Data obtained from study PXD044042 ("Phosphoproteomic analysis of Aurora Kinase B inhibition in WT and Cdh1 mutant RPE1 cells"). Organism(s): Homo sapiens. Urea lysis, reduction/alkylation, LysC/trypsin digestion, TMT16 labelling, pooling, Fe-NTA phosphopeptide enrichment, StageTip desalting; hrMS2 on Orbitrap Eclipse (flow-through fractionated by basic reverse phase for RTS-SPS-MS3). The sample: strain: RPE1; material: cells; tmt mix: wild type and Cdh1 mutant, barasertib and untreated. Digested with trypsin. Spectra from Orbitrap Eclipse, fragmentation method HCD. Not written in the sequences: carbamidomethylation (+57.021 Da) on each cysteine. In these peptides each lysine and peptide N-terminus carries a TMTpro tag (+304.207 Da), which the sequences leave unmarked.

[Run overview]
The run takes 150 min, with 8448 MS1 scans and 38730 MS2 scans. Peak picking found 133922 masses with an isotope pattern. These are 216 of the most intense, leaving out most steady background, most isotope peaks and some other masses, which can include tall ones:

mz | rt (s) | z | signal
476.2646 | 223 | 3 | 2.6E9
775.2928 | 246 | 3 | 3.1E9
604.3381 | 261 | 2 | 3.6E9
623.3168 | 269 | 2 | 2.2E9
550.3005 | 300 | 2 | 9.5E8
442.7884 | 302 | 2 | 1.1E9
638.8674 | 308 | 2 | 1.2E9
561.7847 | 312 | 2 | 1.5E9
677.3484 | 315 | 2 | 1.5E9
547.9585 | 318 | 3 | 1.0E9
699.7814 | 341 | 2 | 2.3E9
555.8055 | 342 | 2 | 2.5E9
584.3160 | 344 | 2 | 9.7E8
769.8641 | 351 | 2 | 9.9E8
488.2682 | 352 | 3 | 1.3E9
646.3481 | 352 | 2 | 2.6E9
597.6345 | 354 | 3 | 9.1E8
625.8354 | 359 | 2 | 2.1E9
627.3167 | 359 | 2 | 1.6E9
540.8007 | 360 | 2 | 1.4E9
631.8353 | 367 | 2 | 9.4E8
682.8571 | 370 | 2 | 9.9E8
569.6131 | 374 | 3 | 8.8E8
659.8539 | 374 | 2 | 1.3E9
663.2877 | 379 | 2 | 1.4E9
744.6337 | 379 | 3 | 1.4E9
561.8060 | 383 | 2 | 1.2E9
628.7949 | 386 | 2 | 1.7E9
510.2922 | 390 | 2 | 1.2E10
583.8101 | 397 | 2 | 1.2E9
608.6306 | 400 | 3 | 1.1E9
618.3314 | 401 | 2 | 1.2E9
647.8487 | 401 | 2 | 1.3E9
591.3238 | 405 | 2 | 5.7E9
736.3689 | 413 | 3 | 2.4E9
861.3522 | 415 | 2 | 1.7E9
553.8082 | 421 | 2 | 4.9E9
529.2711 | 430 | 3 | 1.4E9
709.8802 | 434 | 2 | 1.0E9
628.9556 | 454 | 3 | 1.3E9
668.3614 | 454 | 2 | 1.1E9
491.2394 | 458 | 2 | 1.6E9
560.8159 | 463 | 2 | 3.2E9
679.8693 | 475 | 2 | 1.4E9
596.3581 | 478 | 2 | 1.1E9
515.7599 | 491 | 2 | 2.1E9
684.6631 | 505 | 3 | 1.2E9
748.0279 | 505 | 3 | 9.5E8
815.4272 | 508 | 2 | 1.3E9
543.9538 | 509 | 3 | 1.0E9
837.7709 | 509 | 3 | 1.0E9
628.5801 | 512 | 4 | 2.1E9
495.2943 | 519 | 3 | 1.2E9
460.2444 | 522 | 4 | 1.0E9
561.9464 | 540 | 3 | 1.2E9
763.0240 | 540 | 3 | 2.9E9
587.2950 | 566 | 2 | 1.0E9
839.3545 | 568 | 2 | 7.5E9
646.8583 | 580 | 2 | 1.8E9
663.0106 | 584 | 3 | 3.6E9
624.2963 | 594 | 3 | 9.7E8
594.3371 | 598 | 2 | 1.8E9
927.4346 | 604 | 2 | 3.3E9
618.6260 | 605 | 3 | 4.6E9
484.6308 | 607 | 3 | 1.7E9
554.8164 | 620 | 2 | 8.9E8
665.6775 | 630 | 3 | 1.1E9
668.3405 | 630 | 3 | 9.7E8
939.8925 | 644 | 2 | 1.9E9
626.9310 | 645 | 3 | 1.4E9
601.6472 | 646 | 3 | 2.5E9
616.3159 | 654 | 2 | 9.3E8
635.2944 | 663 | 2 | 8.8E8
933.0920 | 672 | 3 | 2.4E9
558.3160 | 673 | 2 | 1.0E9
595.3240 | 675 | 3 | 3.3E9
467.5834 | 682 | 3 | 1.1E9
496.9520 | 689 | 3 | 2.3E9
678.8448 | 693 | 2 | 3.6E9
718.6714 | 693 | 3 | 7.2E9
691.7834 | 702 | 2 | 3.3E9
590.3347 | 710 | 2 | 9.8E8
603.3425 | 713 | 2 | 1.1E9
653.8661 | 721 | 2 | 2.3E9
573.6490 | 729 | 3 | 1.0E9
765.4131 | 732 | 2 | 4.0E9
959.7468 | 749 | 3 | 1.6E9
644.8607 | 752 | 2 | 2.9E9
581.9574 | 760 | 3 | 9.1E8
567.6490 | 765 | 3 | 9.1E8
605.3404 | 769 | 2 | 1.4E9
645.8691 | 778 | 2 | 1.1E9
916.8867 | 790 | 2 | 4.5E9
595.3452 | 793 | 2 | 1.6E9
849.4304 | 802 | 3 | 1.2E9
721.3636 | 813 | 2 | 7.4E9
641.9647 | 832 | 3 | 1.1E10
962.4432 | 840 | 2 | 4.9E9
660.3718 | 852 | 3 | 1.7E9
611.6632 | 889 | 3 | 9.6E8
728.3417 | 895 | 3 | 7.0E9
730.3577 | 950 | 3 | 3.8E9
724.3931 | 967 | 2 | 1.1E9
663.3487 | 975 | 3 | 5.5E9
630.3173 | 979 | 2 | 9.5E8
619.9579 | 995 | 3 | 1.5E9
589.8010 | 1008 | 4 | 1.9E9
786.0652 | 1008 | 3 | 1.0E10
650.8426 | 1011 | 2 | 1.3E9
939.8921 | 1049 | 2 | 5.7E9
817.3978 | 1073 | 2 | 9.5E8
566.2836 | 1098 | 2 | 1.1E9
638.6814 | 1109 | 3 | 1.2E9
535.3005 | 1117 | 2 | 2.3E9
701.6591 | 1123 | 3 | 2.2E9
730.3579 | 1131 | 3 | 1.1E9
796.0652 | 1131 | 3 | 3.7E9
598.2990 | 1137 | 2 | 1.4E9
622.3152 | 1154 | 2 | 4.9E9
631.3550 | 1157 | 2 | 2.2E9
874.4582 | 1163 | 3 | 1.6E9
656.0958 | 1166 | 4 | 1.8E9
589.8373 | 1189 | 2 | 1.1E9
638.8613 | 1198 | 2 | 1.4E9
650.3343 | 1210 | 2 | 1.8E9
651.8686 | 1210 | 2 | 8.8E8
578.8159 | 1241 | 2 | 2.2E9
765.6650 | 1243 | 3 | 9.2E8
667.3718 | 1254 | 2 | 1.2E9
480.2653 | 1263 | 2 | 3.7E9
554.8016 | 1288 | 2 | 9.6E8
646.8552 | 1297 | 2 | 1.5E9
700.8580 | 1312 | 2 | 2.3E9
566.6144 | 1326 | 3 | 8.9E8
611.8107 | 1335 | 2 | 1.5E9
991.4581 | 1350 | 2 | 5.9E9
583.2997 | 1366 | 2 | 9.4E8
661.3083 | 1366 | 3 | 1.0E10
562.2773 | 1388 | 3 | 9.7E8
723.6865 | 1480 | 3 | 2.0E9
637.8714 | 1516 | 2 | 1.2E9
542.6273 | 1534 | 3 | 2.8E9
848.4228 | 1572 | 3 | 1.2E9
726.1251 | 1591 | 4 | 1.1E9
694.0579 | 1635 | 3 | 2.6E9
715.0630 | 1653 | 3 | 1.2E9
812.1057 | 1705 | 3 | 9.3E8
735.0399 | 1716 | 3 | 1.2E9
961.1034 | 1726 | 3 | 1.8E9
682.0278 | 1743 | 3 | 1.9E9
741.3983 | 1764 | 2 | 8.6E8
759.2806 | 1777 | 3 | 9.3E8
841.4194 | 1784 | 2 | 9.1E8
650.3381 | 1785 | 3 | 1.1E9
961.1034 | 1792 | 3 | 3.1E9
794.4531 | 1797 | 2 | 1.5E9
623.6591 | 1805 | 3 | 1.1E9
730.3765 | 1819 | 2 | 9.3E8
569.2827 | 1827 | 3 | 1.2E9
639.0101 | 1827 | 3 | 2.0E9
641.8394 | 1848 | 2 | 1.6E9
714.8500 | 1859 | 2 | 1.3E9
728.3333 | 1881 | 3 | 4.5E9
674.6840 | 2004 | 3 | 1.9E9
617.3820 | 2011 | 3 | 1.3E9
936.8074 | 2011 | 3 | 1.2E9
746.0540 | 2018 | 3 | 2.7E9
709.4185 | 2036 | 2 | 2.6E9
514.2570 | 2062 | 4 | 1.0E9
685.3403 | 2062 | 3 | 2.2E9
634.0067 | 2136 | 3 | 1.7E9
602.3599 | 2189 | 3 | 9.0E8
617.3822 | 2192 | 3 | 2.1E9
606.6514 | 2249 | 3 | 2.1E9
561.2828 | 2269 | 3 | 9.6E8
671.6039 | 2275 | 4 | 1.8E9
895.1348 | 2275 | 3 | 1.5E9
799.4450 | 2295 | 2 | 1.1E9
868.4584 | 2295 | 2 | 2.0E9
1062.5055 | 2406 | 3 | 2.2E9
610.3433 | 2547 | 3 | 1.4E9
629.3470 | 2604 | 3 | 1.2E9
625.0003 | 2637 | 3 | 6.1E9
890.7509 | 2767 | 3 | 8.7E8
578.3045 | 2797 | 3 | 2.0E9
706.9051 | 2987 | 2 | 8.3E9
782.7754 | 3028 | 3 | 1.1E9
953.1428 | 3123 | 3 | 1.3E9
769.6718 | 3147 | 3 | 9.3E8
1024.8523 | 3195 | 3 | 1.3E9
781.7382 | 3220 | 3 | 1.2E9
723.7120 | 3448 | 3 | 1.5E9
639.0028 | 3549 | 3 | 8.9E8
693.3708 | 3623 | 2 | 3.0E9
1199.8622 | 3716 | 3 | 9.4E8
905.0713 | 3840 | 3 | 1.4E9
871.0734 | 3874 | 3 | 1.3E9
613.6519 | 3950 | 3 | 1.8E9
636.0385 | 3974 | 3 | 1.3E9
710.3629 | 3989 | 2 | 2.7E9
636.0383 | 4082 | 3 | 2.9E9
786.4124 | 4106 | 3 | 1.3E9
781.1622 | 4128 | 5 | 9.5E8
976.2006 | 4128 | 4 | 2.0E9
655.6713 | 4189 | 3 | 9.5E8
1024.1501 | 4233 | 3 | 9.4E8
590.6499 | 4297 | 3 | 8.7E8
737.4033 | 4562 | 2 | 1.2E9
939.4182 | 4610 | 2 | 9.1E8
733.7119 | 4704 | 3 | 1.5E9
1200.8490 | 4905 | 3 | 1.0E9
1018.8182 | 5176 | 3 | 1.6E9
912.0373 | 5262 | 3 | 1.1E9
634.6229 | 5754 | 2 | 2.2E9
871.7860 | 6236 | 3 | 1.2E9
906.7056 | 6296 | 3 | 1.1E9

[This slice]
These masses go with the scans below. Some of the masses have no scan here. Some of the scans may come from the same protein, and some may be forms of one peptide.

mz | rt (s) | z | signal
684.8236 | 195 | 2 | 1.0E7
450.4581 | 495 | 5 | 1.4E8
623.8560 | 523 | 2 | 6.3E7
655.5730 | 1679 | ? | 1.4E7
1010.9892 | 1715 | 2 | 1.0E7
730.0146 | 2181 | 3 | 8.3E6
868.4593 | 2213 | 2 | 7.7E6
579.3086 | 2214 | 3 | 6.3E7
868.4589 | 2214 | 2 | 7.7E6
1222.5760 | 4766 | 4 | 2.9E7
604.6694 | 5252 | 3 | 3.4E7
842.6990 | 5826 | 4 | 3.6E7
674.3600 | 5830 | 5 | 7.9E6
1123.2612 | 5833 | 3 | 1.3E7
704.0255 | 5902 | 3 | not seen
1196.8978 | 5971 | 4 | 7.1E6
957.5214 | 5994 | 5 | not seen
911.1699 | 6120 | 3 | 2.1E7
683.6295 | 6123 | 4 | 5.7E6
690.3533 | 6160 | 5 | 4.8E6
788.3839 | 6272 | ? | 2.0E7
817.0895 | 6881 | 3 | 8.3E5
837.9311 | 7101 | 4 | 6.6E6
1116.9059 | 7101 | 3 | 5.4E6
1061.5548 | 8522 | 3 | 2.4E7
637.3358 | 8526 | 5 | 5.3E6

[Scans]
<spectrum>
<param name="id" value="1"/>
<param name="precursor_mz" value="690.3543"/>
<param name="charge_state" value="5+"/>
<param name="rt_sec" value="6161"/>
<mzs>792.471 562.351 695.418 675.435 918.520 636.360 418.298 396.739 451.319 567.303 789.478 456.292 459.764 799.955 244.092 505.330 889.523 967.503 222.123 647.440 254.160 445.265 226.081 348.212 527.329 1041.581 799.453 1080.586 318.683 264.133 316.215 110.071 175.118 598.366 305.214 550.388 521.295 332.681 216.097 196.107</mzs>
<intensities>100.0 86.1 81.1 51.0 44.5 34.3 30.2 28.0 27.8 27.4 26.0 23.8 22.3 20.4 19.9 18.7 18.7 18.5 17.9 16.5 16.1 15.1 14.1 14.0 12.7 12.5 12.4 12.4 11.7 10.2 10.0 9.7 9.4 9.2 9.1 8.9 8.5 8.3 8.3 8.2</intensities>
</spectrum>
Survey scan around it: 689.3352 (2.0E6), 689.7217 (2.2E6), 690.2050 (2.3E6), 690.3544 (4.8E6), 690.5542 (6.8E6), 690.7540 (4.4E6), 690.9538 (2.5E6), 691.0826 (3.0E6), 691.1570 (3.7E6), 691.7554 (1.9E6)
Likeliest peptide: LSGINEIPRPFS[Phospho]PPVTSNTS[Phospho]PPPAAPLAR 70%; else LSGINEIPRPFS[Phospho]PPVTS[Phospho]NTSPPPAAPLAR 10%; else LSGINEIPRPFS[Phospho]PPVT[Phospho]SNTSPPPAAPLAR 5%; else LSGINEIPRPFS[Phospho]PPVTSNT[Phospho]SPPPAAPLAR 5%
Source protein: F-BAR domain only protein 2 (FCHO2, Q0JRZ9)
Ion assignments (first sequence):
mz,ion
175.118,y1
216.097,int. NT
226.081,int. NE-18
244.092,int. NE
254.160,int. PR
305.214,whole tag
348.212,y7^2+
396.739,y8^2+
418.298,b1
445.265,y9^2+
456.292,y4
505.330,b2
527.329,y5
562.351,b3
598.366,y6
647.440,a4
675.435,b4
695.418,y7
789.478,b5
792.471,y8
799.453,b12-98^2+
799.955,b12-98^2+ isotope
889.523,y9
918.520,b6

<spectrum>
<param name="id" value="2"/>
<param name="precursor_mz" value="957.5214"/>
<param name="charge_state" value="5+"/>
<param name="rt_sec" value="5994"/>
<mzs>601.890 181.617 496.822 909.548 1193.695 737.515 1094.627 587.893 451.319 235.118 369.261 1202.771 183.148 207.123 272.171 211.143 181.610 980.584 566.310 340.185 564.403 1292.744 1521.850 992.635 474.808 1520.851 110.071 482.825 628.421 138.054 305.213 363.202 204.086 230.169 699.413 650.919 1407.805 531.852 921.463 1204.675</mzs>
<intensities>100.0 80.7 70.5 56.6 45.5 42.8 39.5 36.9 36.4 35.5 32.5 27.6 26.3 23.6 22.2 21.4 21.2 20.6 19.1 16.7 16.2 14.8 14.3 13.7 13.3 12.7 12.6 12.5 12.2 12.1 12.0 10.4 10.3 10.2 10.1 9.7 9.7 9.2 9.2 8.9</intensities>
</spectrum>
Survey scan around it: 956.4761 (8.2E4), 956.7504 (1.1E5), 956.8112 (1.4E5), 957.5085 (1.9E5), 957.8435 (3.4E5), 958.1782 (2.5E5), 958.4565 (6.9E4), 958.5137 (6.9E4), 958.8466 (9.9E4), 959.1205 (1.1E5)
Likeliest peptide: KPGTPLPPPATS[Phospho]PSS[Phospho]PRPLSPVPHVNNVVNAPLSINIPR 20%; else KPGTPLPPPATS[Phospho]PSSPRPLS[Phospho]PVPHVNNVVNAPLSINIPR 20%; else KPGTPLPPPATSPSS[Phospho]PRPLS[Phospho]PVPHVNNVVNAPLSINIPR 20%; else KPGTPLPPPATS[Phospho]PS[Phospho]SPRPLSPVPHVNNVVNAPLSINIPR 5%
Source protein: Serine/threonine-protein phosphatase 2A regulatory subunit B'' subunit alpha (PPP2R3A, Q06190), if the peptide is right
Ion assignments (first sequence):
mz,ion
110.071,imm. H
183.148,int. PL-28
207.123,int. PH-28
211.143,int. PL
235.118,int. PH
272.171,y2
305.213,whole tag
363.202,int. PPPA
369.261,b1^2+
496.822,b4^2+
601.890,b6^2+
699.413,y6
737.515,b1
909.548,y8
980.584,y9
992.635,b4
1094.627,y10
1193.695,y11
1202.771,b6
1520.851,y14
1521.850,y14 isotope

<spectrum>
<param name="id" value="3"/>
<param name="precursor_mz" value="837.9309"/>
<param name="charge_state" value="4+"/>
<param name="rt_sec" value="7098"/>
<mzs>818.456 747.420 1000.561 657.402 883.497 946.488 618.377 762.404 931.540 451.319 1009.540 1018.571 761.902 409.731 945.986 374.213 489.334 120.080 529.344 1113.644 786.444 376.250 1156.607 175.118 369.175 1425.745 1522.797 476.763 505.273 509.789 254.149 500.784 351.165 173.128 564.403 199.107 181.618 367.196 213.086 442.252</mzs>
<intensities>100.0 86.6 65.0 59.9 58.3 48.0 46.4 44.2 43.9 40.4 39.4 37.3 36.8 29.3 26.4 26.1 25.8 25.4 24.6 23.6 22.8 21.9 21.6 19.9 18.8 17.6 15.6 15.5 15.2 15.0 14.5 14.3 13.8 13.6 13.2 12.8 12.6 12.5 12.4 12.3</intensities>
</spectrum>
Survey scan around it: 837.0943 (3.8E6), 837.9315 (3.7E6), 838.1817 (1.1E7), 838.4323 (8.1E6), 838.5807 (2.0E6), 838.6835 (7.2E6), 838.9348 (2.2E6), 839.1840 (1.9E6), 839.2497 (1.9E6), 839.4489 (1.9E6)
Likeliest peptide: ALEEALSIQTPPSSPPTAFGS[Phospho]PEGAGALLR 99%
Source protein: TNFAIP3-interacting protein 1 (TNIP1, Q15025)
Ion assignments:
mz,ion
120.080,imm. F
175.118,y1
199.107,int. TP
367.196,int. PPTA
369.175,int. PPSS
376.250,b1
442.252,y9^2+
476.763,y10-98^2+
489.334,b2
505.273,y11-98^2+
529.344,y5
618.377,b3
657.402,y7
747.420,b4
761.902,y16-98^2+
762.404,y16-98^2+ isotope
786.444,y8
818.456,b5
883.497,y9
931.540,b6
945.986,y20-98^2+
946.488,y20-98^2+ isotope
1000.561,b7-18
1009.540,y11-98
1018.571,b7
1113.644,b8-18
1156.607,y12-98
1425.745,y15-98
1522.797,y16-98

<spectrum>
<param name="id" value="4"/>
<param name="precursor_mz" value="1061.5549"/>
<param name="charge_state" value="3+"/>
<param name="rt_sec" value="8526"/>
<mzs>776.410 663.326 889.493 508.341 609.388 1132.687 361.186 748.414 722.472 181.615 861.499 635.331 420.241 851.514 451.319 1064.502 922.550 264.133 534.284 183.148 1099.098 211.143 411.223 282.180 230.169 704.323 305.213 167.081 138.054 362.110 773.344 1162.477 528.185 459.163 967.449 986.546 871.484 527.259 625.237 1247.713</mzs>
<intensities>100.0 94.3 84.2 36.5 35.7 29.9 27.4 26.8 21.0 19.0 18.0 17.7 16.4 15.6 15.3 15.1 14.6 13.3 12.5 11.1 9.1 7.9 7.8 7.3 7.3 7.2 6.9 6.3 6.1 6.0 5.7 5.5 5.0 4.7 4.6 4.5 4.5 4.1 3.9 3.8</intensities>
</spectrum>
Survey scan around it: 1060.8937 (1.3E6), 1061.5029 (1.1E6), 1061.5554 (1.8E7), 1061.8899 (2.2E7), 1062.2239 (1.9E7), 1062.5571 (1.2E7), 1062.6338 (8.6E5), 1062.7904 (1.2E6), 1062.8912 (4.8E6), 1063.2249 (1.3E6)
Likeliest peptide: DNELLPPPS[Phospho]PSLGSFDPLAELTGK 75%; else DNELLPPPSPS[Phospho]LGSFDPLAELTGK 15%; else DNELLPPPSPSLGS[Phospho]FDPLAELTGK 10%
Source protein: TNFAIP3-interacting protein 1 (TNIP1, Q15025)
Ion assignments (first sequence):
mz,ion
183.148,int. LP-28
211.143,int. LP
282.180,int. PLA
305.213,whole tag
362.110,int. PPS[Phospho]
411.223,int. PLAE
420.241,b1
451.319,y1
459.163,int. PPPS[Phospho]
508.341,y2
534.284,b2
609.388,y3
635.331,a3
663.326,b3
722.472,y4
748.414,a4
776.410,b4
851.514,y5
861.499,a5
871.484,b5-18
889.493,b5
922.550,y6
986.546,b6
1132.687,y8
1247.713,y9

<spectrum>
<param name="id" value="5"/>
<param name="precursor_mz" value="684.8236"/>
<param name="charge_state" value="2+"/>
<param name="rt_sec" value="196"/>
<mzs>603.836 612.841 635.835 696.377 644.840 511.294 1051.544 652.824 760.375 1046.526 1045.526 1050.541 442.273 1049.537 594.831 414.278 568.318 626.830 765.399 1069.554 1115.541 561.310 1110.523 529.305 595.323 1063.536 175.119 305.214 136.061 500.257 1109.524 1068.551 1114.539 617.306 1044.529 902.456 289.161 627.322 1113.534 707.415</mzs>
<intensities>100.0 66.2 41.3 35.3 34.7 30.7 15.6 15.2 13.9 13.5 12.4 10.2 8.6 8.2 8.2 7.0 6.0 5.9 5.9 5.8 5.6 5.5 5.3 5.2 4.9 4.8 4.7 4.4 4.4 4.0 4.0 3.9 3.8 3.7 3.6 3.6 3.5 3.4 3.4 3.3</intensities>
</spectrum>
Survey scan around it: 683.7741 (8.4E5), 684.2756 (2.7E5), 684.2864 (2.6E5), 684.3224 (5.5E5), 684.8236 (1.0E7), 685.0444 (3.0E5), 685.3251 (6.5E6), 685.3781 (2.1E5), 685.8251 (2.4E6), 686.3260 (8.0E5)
Likeliest peptide: HS[Phospho]PVQM[Oxidation]NR 99%
Source protein: F-BAR domain only protein 2 (FCHO2, Q0JRZ9)
Ion assignments:
mz,ion
175.119,y1
289.161,y2
305.214,whole tag
414.278,a1
442.273,b1
500.257,y4-64
511.294,b2-98
635.835,p-98^2+
652.824,p-64^2+
696.377,y6-64
707.415,b4-98
760.375,y6

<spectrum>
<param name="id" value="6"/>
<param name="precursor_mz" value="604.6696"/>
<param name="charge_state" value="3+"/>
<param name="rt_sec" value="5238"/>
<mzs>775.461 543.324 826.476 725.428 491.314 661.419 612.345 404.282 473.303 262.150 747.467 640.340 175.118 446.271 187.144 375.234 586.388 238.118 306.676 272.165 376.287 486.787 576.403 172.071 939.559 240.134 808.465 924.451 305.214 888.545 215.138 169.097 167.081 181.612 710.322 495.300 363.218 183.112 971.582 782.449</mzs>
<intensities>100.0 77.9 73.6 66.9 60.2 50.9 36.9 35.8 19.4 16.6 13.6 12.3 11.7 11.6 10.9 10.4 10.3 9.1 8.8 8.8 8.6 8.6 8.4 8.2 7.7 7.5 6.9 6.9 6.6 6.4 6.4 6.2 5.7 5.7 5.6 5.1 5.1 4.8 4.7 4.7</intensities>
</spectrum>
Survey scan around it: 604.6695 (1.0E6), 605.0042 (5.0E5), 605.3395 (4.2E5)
Likeliest peptide: VSIGNITLS[Phospho]PAISR 99%
Source protein: F-BAR domain only protein 2 (FCHO2, Q0JRZ9)
Ion assignments:
mz,ion
169.097,int. PA
172.071,int. GN
175.118,y1
187.144,int. IT-28
215.138,int. IT
262.150,y2
272.165,y5^2+
305.214,whole tag
306.676,y6-98^2+
363.218,y7-98^2+
375.234,y3
376.287,a1
404.282,b1
446.271,y4
473.303,b2-18
491.314,b2
543.324,y5
576.403,a3
586.388,b3-18
612.345,y6-98
661.419,b4
710.322,y6
725.428,y7-98
747.467,a5
775.461,b5
826.476,y8-98
888.545,b6
924.451,y8
939.559,y9-98
971.582,b7-18

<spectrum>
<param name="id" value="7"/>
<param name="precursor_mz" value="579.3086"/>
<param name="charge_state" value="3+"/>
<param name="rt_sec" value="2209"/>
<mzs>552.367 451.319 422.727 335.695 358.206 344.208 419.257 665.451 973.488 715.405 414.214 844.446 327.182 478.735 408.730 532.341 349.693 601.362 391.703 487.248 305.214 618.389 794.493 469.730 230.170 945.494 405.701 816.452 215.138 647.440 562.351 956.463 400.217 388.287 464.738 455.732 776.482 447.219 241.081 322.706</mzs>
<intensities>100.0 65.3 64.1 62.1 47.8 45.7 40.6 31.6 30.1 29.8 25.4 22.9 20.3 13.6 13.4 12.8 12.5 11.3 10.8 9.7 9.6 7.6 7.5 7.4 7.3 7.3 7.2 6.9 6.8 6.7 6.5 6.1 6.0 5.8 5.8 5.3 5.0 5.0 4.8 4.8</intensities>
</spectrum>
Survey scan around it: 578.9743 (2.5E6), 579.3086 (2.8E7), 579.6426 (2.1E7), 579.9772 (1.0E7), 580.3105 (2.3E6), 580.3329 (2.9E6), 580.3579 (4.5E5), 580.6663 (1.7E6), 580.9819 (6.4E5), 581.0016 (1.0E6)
Likeliest peptide: NLS[Phospho]NEELTK 99%
Source protein: F-BAR domain only protein 2 (FCHO2, Q0JRZ9)
Ion assignments:
mz,ion
215.138,int. LT
305.214,whole tag
419.257,b1
451.319,y1
532.341,b2
552.367,y2
601.362,b3-98
647.440,y3-18
665.451,y3
715.405,b4-98
776.482,y4-18
794.493,y4
844.446,b5-98
973.488,b6-98

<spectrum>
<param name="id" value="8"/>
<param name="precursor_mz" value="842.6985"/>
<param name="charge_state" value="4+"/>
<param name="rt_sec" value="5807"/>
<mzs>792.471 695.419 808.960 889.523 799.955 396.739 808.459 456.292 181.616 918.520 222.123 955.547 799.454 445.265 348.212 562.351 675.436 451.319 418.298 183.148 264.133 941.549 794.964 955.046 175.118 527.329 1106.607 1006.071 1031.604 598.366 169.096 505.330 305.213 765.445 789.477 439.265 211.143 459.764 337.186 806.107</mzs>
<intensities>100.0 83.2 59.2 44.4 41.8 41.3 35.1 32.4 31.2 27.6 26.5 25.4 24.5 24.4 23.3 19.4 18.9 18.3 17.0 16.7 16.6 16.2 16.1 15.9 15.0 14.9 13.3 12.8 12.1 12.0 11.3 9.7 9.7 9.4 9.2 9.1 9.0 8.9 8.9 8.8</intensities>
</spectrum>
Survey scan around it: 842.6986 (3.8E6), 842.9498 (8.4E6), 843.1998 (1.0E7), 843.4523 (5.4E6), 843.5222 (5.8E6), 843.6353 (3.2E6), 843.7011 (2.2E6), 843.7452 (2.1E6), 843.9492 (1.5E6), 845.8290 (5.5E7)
Likeliest peptide: LSGINEIPRPFSPPVTSNTS[Phospho]PPPAAPLAR 75%; else LSGINEIPRPFSPPVTS[Phospho]NTSPPPAAPLAR 10%; else LSGINEIPRPFSPPVTSNT[Phospho]SPPPAAPLAR 5%
Source protein: F-BAR domain only protein 2 (FCHO2, Q0JRZ9)
Ion assignments (first sequence):
mz,ion
169.096,int. PA
175.118,y1
183.148,int. IP-28
211.143,int. IP
305.213,whole tag
337.186,int. PPAA
348.212,y7^2+
396.739,y8^2+
418.298,b1
439.265,y4-17
445.265,y9^2+
456.292,y4
505.330,b2
527.329,y5
562.351,b3
598.366,y6
675.436,b4
695.419,y7
789.477,b5
792.471,y8
799.454,b12-18^2+
799.955,b12-18^2+ isotope
808.459,b12^2+
808.960,b12^2+ isotope
889.523,y9
918.520,b6
955.046,b15^2+
955.547,b15^2+ isotope
1031.604,b7

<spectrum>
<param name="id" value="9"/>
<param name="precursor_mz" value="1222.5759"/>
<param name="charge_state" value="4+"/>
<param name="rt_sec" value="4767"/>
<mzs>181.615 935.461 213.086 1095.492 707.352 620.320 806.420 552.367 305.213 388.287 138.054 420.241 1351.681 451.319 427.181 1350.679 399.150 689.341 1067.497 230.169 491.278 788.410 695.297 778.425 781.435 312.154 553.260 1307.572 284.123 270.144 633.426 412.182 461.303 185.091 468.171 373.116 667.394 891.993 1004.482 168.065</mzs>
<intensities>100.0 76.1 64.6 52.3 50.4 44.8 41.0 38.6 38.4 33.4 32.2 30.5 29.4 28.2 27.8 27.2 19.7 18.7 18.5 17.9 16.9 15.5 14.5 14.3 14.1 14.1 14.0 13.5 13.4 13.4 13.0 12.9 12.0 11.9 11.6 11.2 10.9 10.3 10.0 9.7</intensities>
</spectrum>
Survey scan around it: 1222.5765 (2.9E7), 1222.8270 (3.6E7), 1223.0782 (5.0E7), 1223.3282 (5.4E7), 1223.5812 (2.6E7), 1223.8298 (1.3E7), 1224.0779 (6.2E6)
Likeliest peptide: DAESVECPDADS[Phospho]LNIPDVDEEGYSIKPETNQNDTK 50%; else DAESVECPDADSLNIPDVDEEGYS[Phospho]IKPETNQNDTK 30%; else DAESVECPDADSLNIPDVDEEGY[Phospho]SIKPETNQNDTK 10%
Source protein: F-BAR domain only protein 2 (FCHO2, Q0JRZ9)
Ion assignments (first sequence):
mz,ion
185.091,int. PD-28
213.086,int. PD
284.123,int. PDA
305.213,whole tag
312.154,int. PDV
373.116,int. CPD
399.150,int. PDAD
420.241,b1
427.181,int. PDVD
451.319,y1
491.278,b2
552.367,y2
620.320,b3
633.426,int. SIK
667.394,y3
689.341,b4-18
707.352,b4
778.425,a5
781.435,y4
788.410,b5-18
806.420,b5
891.993,y10^2+
935.461,b6
1067.497,a7
1095.492,b7
1307.572,b9
1350.679,y9
1351.681,y9 isotope

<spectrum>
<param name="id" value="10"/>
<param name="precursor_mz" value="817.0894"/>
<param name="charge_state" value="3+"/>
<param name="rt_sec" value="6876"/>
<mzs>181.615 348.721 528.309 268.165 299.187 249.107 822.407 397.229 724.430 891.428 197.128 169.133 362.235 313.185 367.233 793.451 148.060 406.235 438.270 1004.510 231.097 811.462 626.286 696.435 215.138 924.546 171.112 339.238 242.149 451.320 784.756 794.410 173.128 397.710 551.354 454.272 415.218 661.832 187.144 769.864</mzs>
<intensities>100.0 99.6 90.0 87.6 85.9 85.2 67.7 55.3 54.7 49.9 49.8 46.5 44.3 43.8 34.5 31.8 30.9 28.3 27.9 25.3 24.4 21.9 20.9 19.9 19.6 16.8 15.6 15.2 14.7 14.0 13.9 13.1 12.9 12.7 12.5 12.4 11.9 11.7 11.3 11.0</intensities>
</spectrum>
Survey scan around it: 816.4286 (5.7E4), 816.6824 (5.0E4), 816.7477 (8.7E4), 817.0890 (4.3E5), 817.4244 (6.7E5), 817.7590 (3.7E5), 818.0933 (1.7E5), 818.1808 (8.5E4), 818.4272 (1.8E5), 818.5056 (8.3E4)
Likeliest peptide: GPS[Phospho]PVSLGNQDTLPVAVALTE 90%
Source protein: F-BAR domain only protein 2 (FCHO2, Q0JRZ9)
Ion assignments:
mz,ion
148.060,y1
231.097,y2-18
242.149,int. AVA
249.107,y2
268.165,int. PVA
362.235,b1
367.233,int. PVAV
415.218,y4-18
438.270,int. PVAVA
528.309,b3-98
551.354,int. PVAVAL
626.286,b3
724.430,b5-98
794.410,a5
811.462,b6-98
822.407,b5
891.428,b6-18
924.546,b7-98
1004.510,b7-18

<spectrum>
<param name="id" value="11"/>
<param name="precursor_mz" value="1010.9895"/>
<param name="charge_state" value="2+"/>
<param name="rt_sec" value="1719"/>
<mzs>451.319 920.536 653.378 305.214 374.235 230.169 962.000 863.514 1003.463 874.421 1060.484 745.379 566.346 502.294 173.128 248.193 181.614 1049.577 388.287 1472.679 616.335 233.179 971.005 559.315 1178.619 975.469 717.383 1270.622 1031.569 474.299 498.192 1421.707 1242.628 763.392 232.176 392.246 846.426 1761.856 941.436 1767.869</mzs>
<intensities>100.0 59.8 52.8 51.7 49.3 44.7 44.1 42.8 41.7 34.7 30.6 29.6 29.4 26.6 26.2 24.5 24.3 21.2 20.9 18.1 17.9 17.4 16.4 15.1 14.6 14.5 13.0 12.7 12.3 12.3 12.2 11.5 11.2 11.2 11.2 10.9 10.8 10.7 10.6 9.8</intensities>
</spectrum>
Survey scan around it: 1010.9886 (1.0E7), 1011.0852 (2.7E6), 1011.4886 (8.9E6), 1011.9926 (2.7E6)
Likeliest peptide: S[Phospho]QGGEEEGPLSDK 99%
Source protein: Repressor of RNA polymerase III transcription MAF1 homolog (MAF1, Q9H063)
Ion assignments:
mz,ion
305.214,whole tag
451.319,y1
502.294,b2-98
559.315,b3-98
566.346,y2
616.335,b4-98
653.378,y3
745.379,b5-98
863.514,y5
874.421,b6-98
920.536,y6
962.000,p-98^2+
1003.463,b7-98
1031.569,y7-18
1049.577,y7
1060.484,b8-98
1178.619,y8
1270.622,b10-98
1421.707,y11
1472.679,b12-98

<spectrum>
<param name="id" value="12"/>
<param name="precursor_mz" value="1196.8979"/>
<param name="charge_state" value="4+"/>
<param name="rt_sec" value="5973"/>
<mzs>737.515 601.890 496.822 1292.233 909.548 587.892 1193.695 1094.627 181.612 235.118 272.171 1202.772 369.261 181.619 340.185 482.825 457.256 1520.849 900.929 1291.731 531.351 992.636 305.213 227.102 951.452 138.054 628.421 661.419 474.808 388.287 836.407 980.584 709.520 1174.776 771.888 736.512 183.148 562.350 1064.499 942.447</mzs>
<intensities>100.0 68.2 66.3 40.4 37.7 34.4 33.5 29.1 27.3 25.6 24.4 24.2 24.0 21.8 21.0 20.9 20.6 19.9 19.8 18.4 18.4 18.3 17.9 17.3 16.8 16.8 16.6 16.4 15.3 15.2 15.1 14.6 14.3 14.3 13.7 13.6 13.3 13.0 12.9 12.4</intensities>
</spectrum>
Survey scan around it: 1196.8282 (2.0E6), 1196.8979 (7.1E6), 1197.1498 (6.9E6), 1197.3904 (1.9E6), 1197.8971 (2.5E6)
Likeliest peptide: KPGTPLPPPATSPSS[Phospho]PRPLS[Phospho]PVPHVNNVVNAPLSINIPR at M+1 30%; else KPGTPLPPPATS[Phospho]PSSPRPLS[Phospho]PVPHVNNVVNAPLSINIPR at M+1 20%; else KPGTPLPPPATS[Phospho]PSS[Phospho]PRPLSPVPHVNNVVNAPLSINIPR at M+1 15%
Source protein: Serine/threonine-protein phosphatase 2A regulatory subunit B'' subunit alpha (PPP2R3A, Q06190), if the peptide is right
Ion assignments (first sequence):
mz,ion
235.118,int. PH
272.171,y2
305.213,whole tag
369.261,b1^2+
496.822,b4^2+
601.890,b6^2+
709.520,a1
737.515,b1
909.548,y8
980.584,y9
992.636,b4
1094.627,y10
1174.776,a6
1193.695,y11
1202.772,b6
1291.731,y24-98^2+
1292.233,y24-98^2+ isotope
1520.849,y14

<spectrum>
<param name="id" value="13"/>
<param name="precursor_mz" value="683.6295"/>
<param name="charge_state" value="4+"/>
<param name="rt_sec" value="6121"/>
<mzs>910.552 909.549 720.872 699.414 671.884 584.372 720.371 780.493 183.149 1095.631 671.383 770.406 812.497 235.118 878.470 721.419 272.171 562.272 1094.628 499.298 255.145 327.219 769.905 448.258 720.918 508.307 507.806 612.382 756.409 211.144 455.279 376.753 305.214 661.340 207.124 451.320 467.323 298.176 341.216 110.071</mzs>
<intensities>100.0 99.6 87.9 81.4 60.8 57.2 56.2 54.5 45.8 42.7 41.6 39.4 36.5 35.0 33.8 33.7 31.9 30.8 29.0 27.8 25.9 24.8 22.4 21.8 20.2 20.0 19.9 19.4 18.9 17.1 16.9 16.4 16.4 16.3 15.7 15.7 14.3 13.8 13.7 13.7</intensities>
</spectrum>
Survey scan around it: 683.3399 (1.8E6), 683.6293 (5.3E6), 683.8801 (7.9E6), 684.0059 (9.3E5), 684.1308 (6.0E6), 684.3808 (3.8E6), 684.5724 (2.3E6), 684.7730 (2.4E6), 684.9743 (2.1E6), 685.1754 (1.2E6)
Likeliest peptide: PLS[Phospho]PVPHVNNVVNAPLSINIPR 99%
Source protein: Serine/threonine-protein phosphatase 2A regulatory subunit B'' subunit alpha (PPP2R3A, Q06190)
Ion assignments:
mz,ion
110.071,imm. H
183.149,int. PL-28
207.124,int. PH-28
211.144,int. PL
235.118,int. PH
255.145,y2-17
272.171,y2
298.176,int. PLS
305.214,whole tag
341.216,int. INI
455.279,y8^2+
499.298,y4
507.806,b7-98^2+
508.307,b7-98^2+ isotope
562.272,int. PHVNN
584.372,b3-98
612.382,y5
661.340,int. PHVNNV
671.383,b10-98^2+
671.884,b10-98^2+ isotope
699.414,y6
720.371,b10^2+
720.872,b10^2+ isotope
720.918,b11-98^2+
721.419,b11-98^2+ isotope
769.905,b11^2+
770.406,b11^2+ isotope
780.493,b5-98
812.497,y7
878.470,b5
909.549,y8
910.552,y8 isotope
1094.628,y10

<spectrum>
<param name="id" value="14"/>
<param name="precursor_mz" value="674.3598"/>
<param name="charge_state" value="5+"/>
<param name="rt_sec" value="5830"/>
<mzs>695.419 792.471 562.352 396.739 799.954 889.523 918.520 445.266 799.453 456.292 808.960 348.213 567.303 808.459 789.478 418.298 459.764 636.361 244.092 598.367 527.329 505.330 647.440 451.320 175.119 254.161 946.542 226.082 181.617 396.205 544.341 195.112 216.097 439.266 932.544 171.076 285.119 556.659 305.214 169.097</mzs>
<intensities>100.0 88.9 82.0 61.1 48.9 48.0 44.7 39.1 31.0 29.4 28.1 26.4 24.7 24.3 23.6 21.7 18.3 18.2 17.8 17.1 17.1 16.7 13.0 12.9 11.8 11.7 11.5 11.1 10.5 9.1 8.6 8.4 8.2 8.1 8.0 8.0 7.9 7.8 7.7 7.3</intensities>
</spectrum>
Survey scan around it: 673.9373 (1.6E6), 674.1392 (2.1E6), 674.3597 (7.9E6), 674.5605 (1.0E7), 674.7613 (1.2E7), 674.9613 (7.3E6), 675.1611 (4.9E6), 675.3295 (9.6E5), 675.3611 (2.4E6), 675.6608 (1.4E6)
Likeliest peptide: LSGINEIPRPFSPPVTSNTS[Phospho]PPPAAPLAR 40%; else LSGINEIPRPFS[Phospho]PPVTSNTSPPPAAPLAR 30%; else LSGINEIPRPFSPPVTS[Phospho]NTSPPPAAPLAR 10%; else LSGINEIPRPFSPPVT[Phospho]SNTSPPPAAPLAR 5%
Source protein: F-BAR domain only protein 2 (FCHO2, Q0JRZ9)
Ion assignments (first sequence):
mz,ion
169.097,int. PA
175.119,y1
195.112,int. PP
216.097,int. NT
226.082,int. NE-18
244.092,int. NE
254.161,int. PR
305.214,whole tag
348.213,y7^2+
396.739,y8^2+
418.298,b1
439.266,y4-17
445.266,y9^2+
456.292,y4
505.330,b2
527.329,y5
544.341,b3-18
562.352,b3
598.367,y6
695.419,y7
789.478,b5
792.471,y8
799.453,b12-18^2+
799.954,b12-18^2+ isotope
808.459,b12^2+
808.960,b12^2+ isotope
889.523,y9
918.520,b6

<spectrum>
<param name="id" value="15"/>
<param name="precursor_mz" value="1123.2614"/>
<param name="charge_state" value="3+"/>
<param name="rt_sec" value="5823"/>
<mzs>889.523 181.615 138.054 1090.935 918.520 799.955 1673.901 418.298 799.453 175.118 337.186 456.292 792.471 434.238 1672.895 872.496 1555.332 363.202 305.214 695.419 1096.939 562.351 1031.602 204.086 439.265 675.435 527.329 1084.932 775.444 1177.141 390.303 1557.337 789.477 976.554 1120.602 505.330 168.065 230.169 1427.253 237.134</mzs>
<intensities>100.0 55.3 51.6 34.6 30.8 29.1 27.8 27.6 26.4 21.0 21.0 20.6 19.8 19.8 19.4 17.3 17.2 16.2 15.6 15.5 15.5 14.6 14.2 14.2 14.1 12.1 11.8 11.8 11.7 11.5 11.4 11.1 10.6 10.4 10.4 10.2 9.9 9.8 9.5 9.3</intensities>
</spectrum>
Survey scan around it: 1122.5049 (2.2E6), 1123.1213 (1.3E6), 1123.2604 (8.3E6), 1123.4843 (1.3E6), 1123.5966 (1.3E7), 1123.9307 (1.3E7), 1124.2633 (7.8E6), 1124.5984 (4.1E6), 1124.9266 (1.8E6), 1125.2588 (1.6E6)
Likeliest peptide: LSGINEIPRPFS[Phospho]PPVTSNTSPPPAAPLAR 99%
Source protein: F-BAR domain only protein 2 (FCHO2, Q0JRZ9)
Ion assignments:
mz,ion
175.118,y1
305.214,whole tag
337.186,int. PPAA
363.202,int. PPPA
390.303,a1
418.298,b1
434.238,int. PPPAA
439.265,y4-17
456.292,y4
505.330,b2
527.329,y5
562.351,b3
675.435,b4
695.419,y7
775.444,y8-17
789.477,b5
792.471,y8
799.453,b12-98^2+
799.955,b12-98^2+ isotope
872.496,y9-17
889.523,y9
918.520,b6
976.554,y10
1031.602,b7
1672.895,y17
1673.901,y17 isotope

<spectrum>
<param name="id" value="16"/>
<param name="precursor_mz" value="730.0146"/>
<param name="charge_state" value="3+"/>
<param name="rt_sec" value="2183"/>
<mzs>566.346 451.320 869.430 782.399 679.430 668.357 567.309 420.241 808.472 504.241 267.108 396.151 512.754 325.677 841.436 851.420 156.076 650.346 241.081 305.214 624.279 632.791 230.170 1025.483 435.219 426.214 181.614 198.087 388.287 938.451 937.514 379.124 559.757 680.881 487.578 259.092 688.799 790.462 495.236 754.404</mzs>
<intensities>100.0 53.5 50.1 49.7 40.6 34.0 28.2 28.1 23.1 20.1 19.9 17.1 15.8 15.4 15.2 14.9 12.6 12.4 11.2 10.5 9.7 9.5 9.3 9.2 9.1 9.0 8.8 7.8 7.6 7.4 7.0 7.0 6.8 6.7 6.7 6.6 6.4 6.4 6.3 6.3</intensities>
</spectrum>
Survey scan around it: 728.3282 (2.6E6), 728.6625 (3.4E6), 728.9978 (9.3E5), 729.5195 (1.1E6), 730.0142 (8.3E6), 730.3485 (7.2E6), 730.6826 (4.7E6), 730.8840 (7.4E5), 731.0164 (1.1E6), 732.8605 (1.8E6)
Likeliest peptide: DFTNSSS[Phospho]QEEIDK 70%; else DFTNSS[Phospho]SQEEIDK 25%
Source protein: Serine/threonine-protein phosphatase 2A regulatory subunit B'' subunit alpha (PPP2R3A, Q06190)
Ion assignments (first sequence):
mz,ion
241.081,int. EE-18
259.092,int. EE
305.214,whole tag
420.241,b1
451.320,y1
566.346,y2
567.309,b2
650.346,b3-18
668.357,b3
679.430,y3
754.404,a4
782.399,b4
790.462,y4-18
808.472,y4
841.436,a5
851.420,b5-18
869.430,b5
937.514,y5
938.451,b6-18
1025.483,b7-98

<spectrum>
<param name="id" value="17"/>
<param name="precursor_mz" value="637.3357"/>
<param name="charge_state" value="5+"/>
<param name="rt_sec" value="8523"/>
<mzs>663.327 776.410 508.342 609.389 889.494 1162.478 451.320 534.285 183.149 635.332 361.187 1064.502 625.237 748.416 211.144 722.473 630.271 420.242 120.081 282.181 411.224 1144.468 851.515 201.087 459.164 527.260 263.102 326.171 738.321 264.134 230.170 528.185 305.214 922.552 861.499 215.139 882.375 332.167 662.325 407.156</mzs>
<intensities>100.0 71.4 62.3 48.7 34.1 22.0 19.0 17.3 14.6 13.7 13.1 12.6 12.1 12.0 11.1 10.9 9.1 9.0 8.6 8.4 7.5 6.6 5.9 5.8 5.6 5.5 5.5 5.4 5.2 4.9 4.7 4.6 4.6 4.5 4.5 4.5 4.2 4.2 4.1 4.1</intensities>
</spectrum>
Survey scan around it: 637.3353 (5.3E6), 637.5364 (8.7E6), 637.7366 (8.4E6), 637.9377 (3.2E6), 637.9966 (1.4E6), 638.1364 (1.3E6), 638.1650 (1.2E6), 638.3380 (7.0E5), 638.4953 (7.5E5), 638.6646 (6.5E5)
Likeliest peptide: DNELLPPPS[Phospho]PSLGSFDPLAELTGK 65%; else DNELLPPPSPS[Phospho]LGSFDPLAELTGK 15%; else DNELLPPPSPSLGS[Phospho]FDPLAELTGK 10%
Source protein: TNFAIP3-interacting protein 1 (TNIP1, Q15025)
Ion assignments (first sequence):
mz,ion
120.081,imm. F
183.149,int. LP-28
201.087,int. AE
211.144,int. LP
215.139,int. LT
263.102,int. FD
282.181,int. PLA
305.214,whole tag
326.171,int. DPL
407.156,int. GSFD
411.224,int. PLAE
420.242,b1
451.320,y1
459.164,int. PPPS[Phospho]
508.342,y2
534.285,b2
609.389,y3
635.332,a3
663.327,b3
722.473,y4
748.416,a4
776.410,b4
851.515,y5
861.499,a5
889.494,b5
922.552,y6

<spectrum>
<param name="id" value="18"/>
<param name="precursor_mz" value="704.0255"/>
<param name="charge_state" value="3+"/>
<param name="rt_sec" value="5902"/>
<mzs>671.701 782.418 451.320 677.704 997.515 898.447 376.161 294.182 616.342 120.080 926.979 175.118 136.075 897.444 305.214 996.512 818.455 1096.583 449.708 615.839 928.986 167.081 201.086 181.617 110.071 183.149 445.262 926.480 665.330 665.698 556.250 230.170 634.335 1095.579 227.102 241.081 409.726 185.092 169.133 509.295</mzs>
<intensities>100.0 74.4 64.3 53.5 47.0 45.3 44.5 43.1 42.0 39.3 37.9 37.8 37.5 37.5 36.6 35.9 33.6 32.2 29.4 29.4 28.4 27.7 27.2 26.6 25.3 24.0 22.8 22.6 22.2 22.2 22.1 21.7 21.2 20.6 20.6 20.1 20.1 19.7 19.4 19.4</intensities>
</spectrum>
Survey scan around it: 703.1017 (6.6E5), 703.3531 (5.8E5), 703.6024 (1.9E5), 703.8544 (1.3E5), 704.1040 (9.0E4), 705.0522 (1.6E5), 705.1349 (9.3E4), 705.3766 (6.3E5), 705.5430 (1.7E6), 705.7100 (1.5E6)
Likeliest peptide: no reliable match

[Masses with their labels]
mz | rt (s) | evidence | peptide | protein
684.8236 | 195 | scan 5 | HS[Phospho]PVQM[Oxidation]NR | FCHO2
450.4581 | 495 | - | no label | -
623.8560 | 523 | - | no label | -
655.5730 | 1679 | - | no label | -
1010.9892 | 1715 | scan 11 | S[Phospho]QGGEEEGPLSDK | MAF1
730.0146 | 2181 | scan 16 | DFTNSSS[Phospho]QEEIDK (site uncertain) | PPP2R3A
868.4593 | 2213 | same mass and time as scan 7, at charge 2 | NLS[Phospho]NEELTK | FCHO2
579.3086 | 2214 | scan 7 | NLS[Phospho]NEELTK | FCHO2
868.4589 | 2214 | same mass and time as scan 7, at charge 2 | NLS[Phospho]NEELTK | FCHO2
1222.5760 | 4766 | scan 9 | DAESVECPDADS[Phospho]LNIPDVDEEGYSIKPETNQNDTK (site uncertain) | FCHO2
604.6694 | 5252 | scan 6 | VSIGNITLS[Phospho]PAISR | FCHO2
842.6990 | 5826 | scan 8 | LSGINEIPRPFSPPVTSNTS[Phospho]PPPAAPLAR (site uncertain) | FCHO2
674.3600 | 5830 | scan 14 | LSGINEIPRPFSPPVTSNTS[Phospho]PPPAAPLAR (site uncertain) | FCHO2
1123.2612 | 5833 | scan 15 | LSGINEIPRPFS[Phospho]PPVTSNTSPPPAAPLAR | FCHO2
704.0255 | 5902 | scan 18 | no label | -
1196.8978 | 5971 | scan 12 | KPGTPLPPPATSPSS[Phospho]PRPLS[Phospho]PVPHVNNVVNAPLSINIPR at M+1 (only a guess) | PPP2R3A, if the peptide is right
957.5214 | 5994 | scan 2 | KPGTPLPPPATS[Phospho]PSS[Phospho]PRPLSPVPHVNNVVNAPLSINIPR (only a guess) | PPP2R3A, if the peptide is right
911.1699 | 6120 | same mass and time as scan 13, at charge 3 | PLS[Phospho]PVPHVNNVVNAPLSINIPR | PPP2R3A
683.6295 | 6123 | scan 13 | PLS[Phospho]PVPHVNNVVNAPLSINIPR | PPP2R3A
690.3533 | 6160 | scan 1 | LSGINEIPRPFS[Phospho]PPVTSNTS[Phospho]PPPAAPLAR (site uncertain) | FCHO2
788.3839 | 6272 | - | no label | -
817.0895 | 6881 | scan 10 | GPS[Phospho]PVSLGNQDTLPVAVALTE | FCHO2
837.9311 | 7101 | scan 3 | ALEEALSIQTPPSSPPTAFGS[Phospho]PEGAGALLR | TNIP1
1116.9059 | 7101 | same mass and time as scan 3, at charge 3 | ALEEALSIQTPPSSPPTAFGS[Phospho]PEGAGALLR | TNIP1
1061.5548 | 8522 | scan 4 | DNELLPPPS[Phospho]PSLGSFDPLAELTGK (site uncertain) | TNIP1
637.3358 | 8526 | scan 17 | DNELLPPPS[Phospho]PSLGSFDPLAELTGK (site uncertain) | TNIP1

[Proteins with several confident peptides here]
- Scans 1, 5, 6, 7, 8, 9, 10, 14 and 15: 6 peptides of F-BAR domain only protein 2 (FCHO2, Q0JRZ9). These scans cover residues 301-335, 379-409, 477-505 and 531-551 of its 810 residues.
- Scans 3, 4 and 17: 2 peptides of TNFAIP3-interacting protein 1 (TNIP1, Q15025). These scans cover residues 69-92 and 422-451 of its 636 residues.
- Scans 13 and 16: 2 peptides of Serine/threonine-protein phosphatase 2A regulatory subunit B'' subunit alpha (PPP2R3A, Q06190). These scans cover residues 499-511 and 690-711 of its 1150 residues. Scans 2 and 12 may belong here too.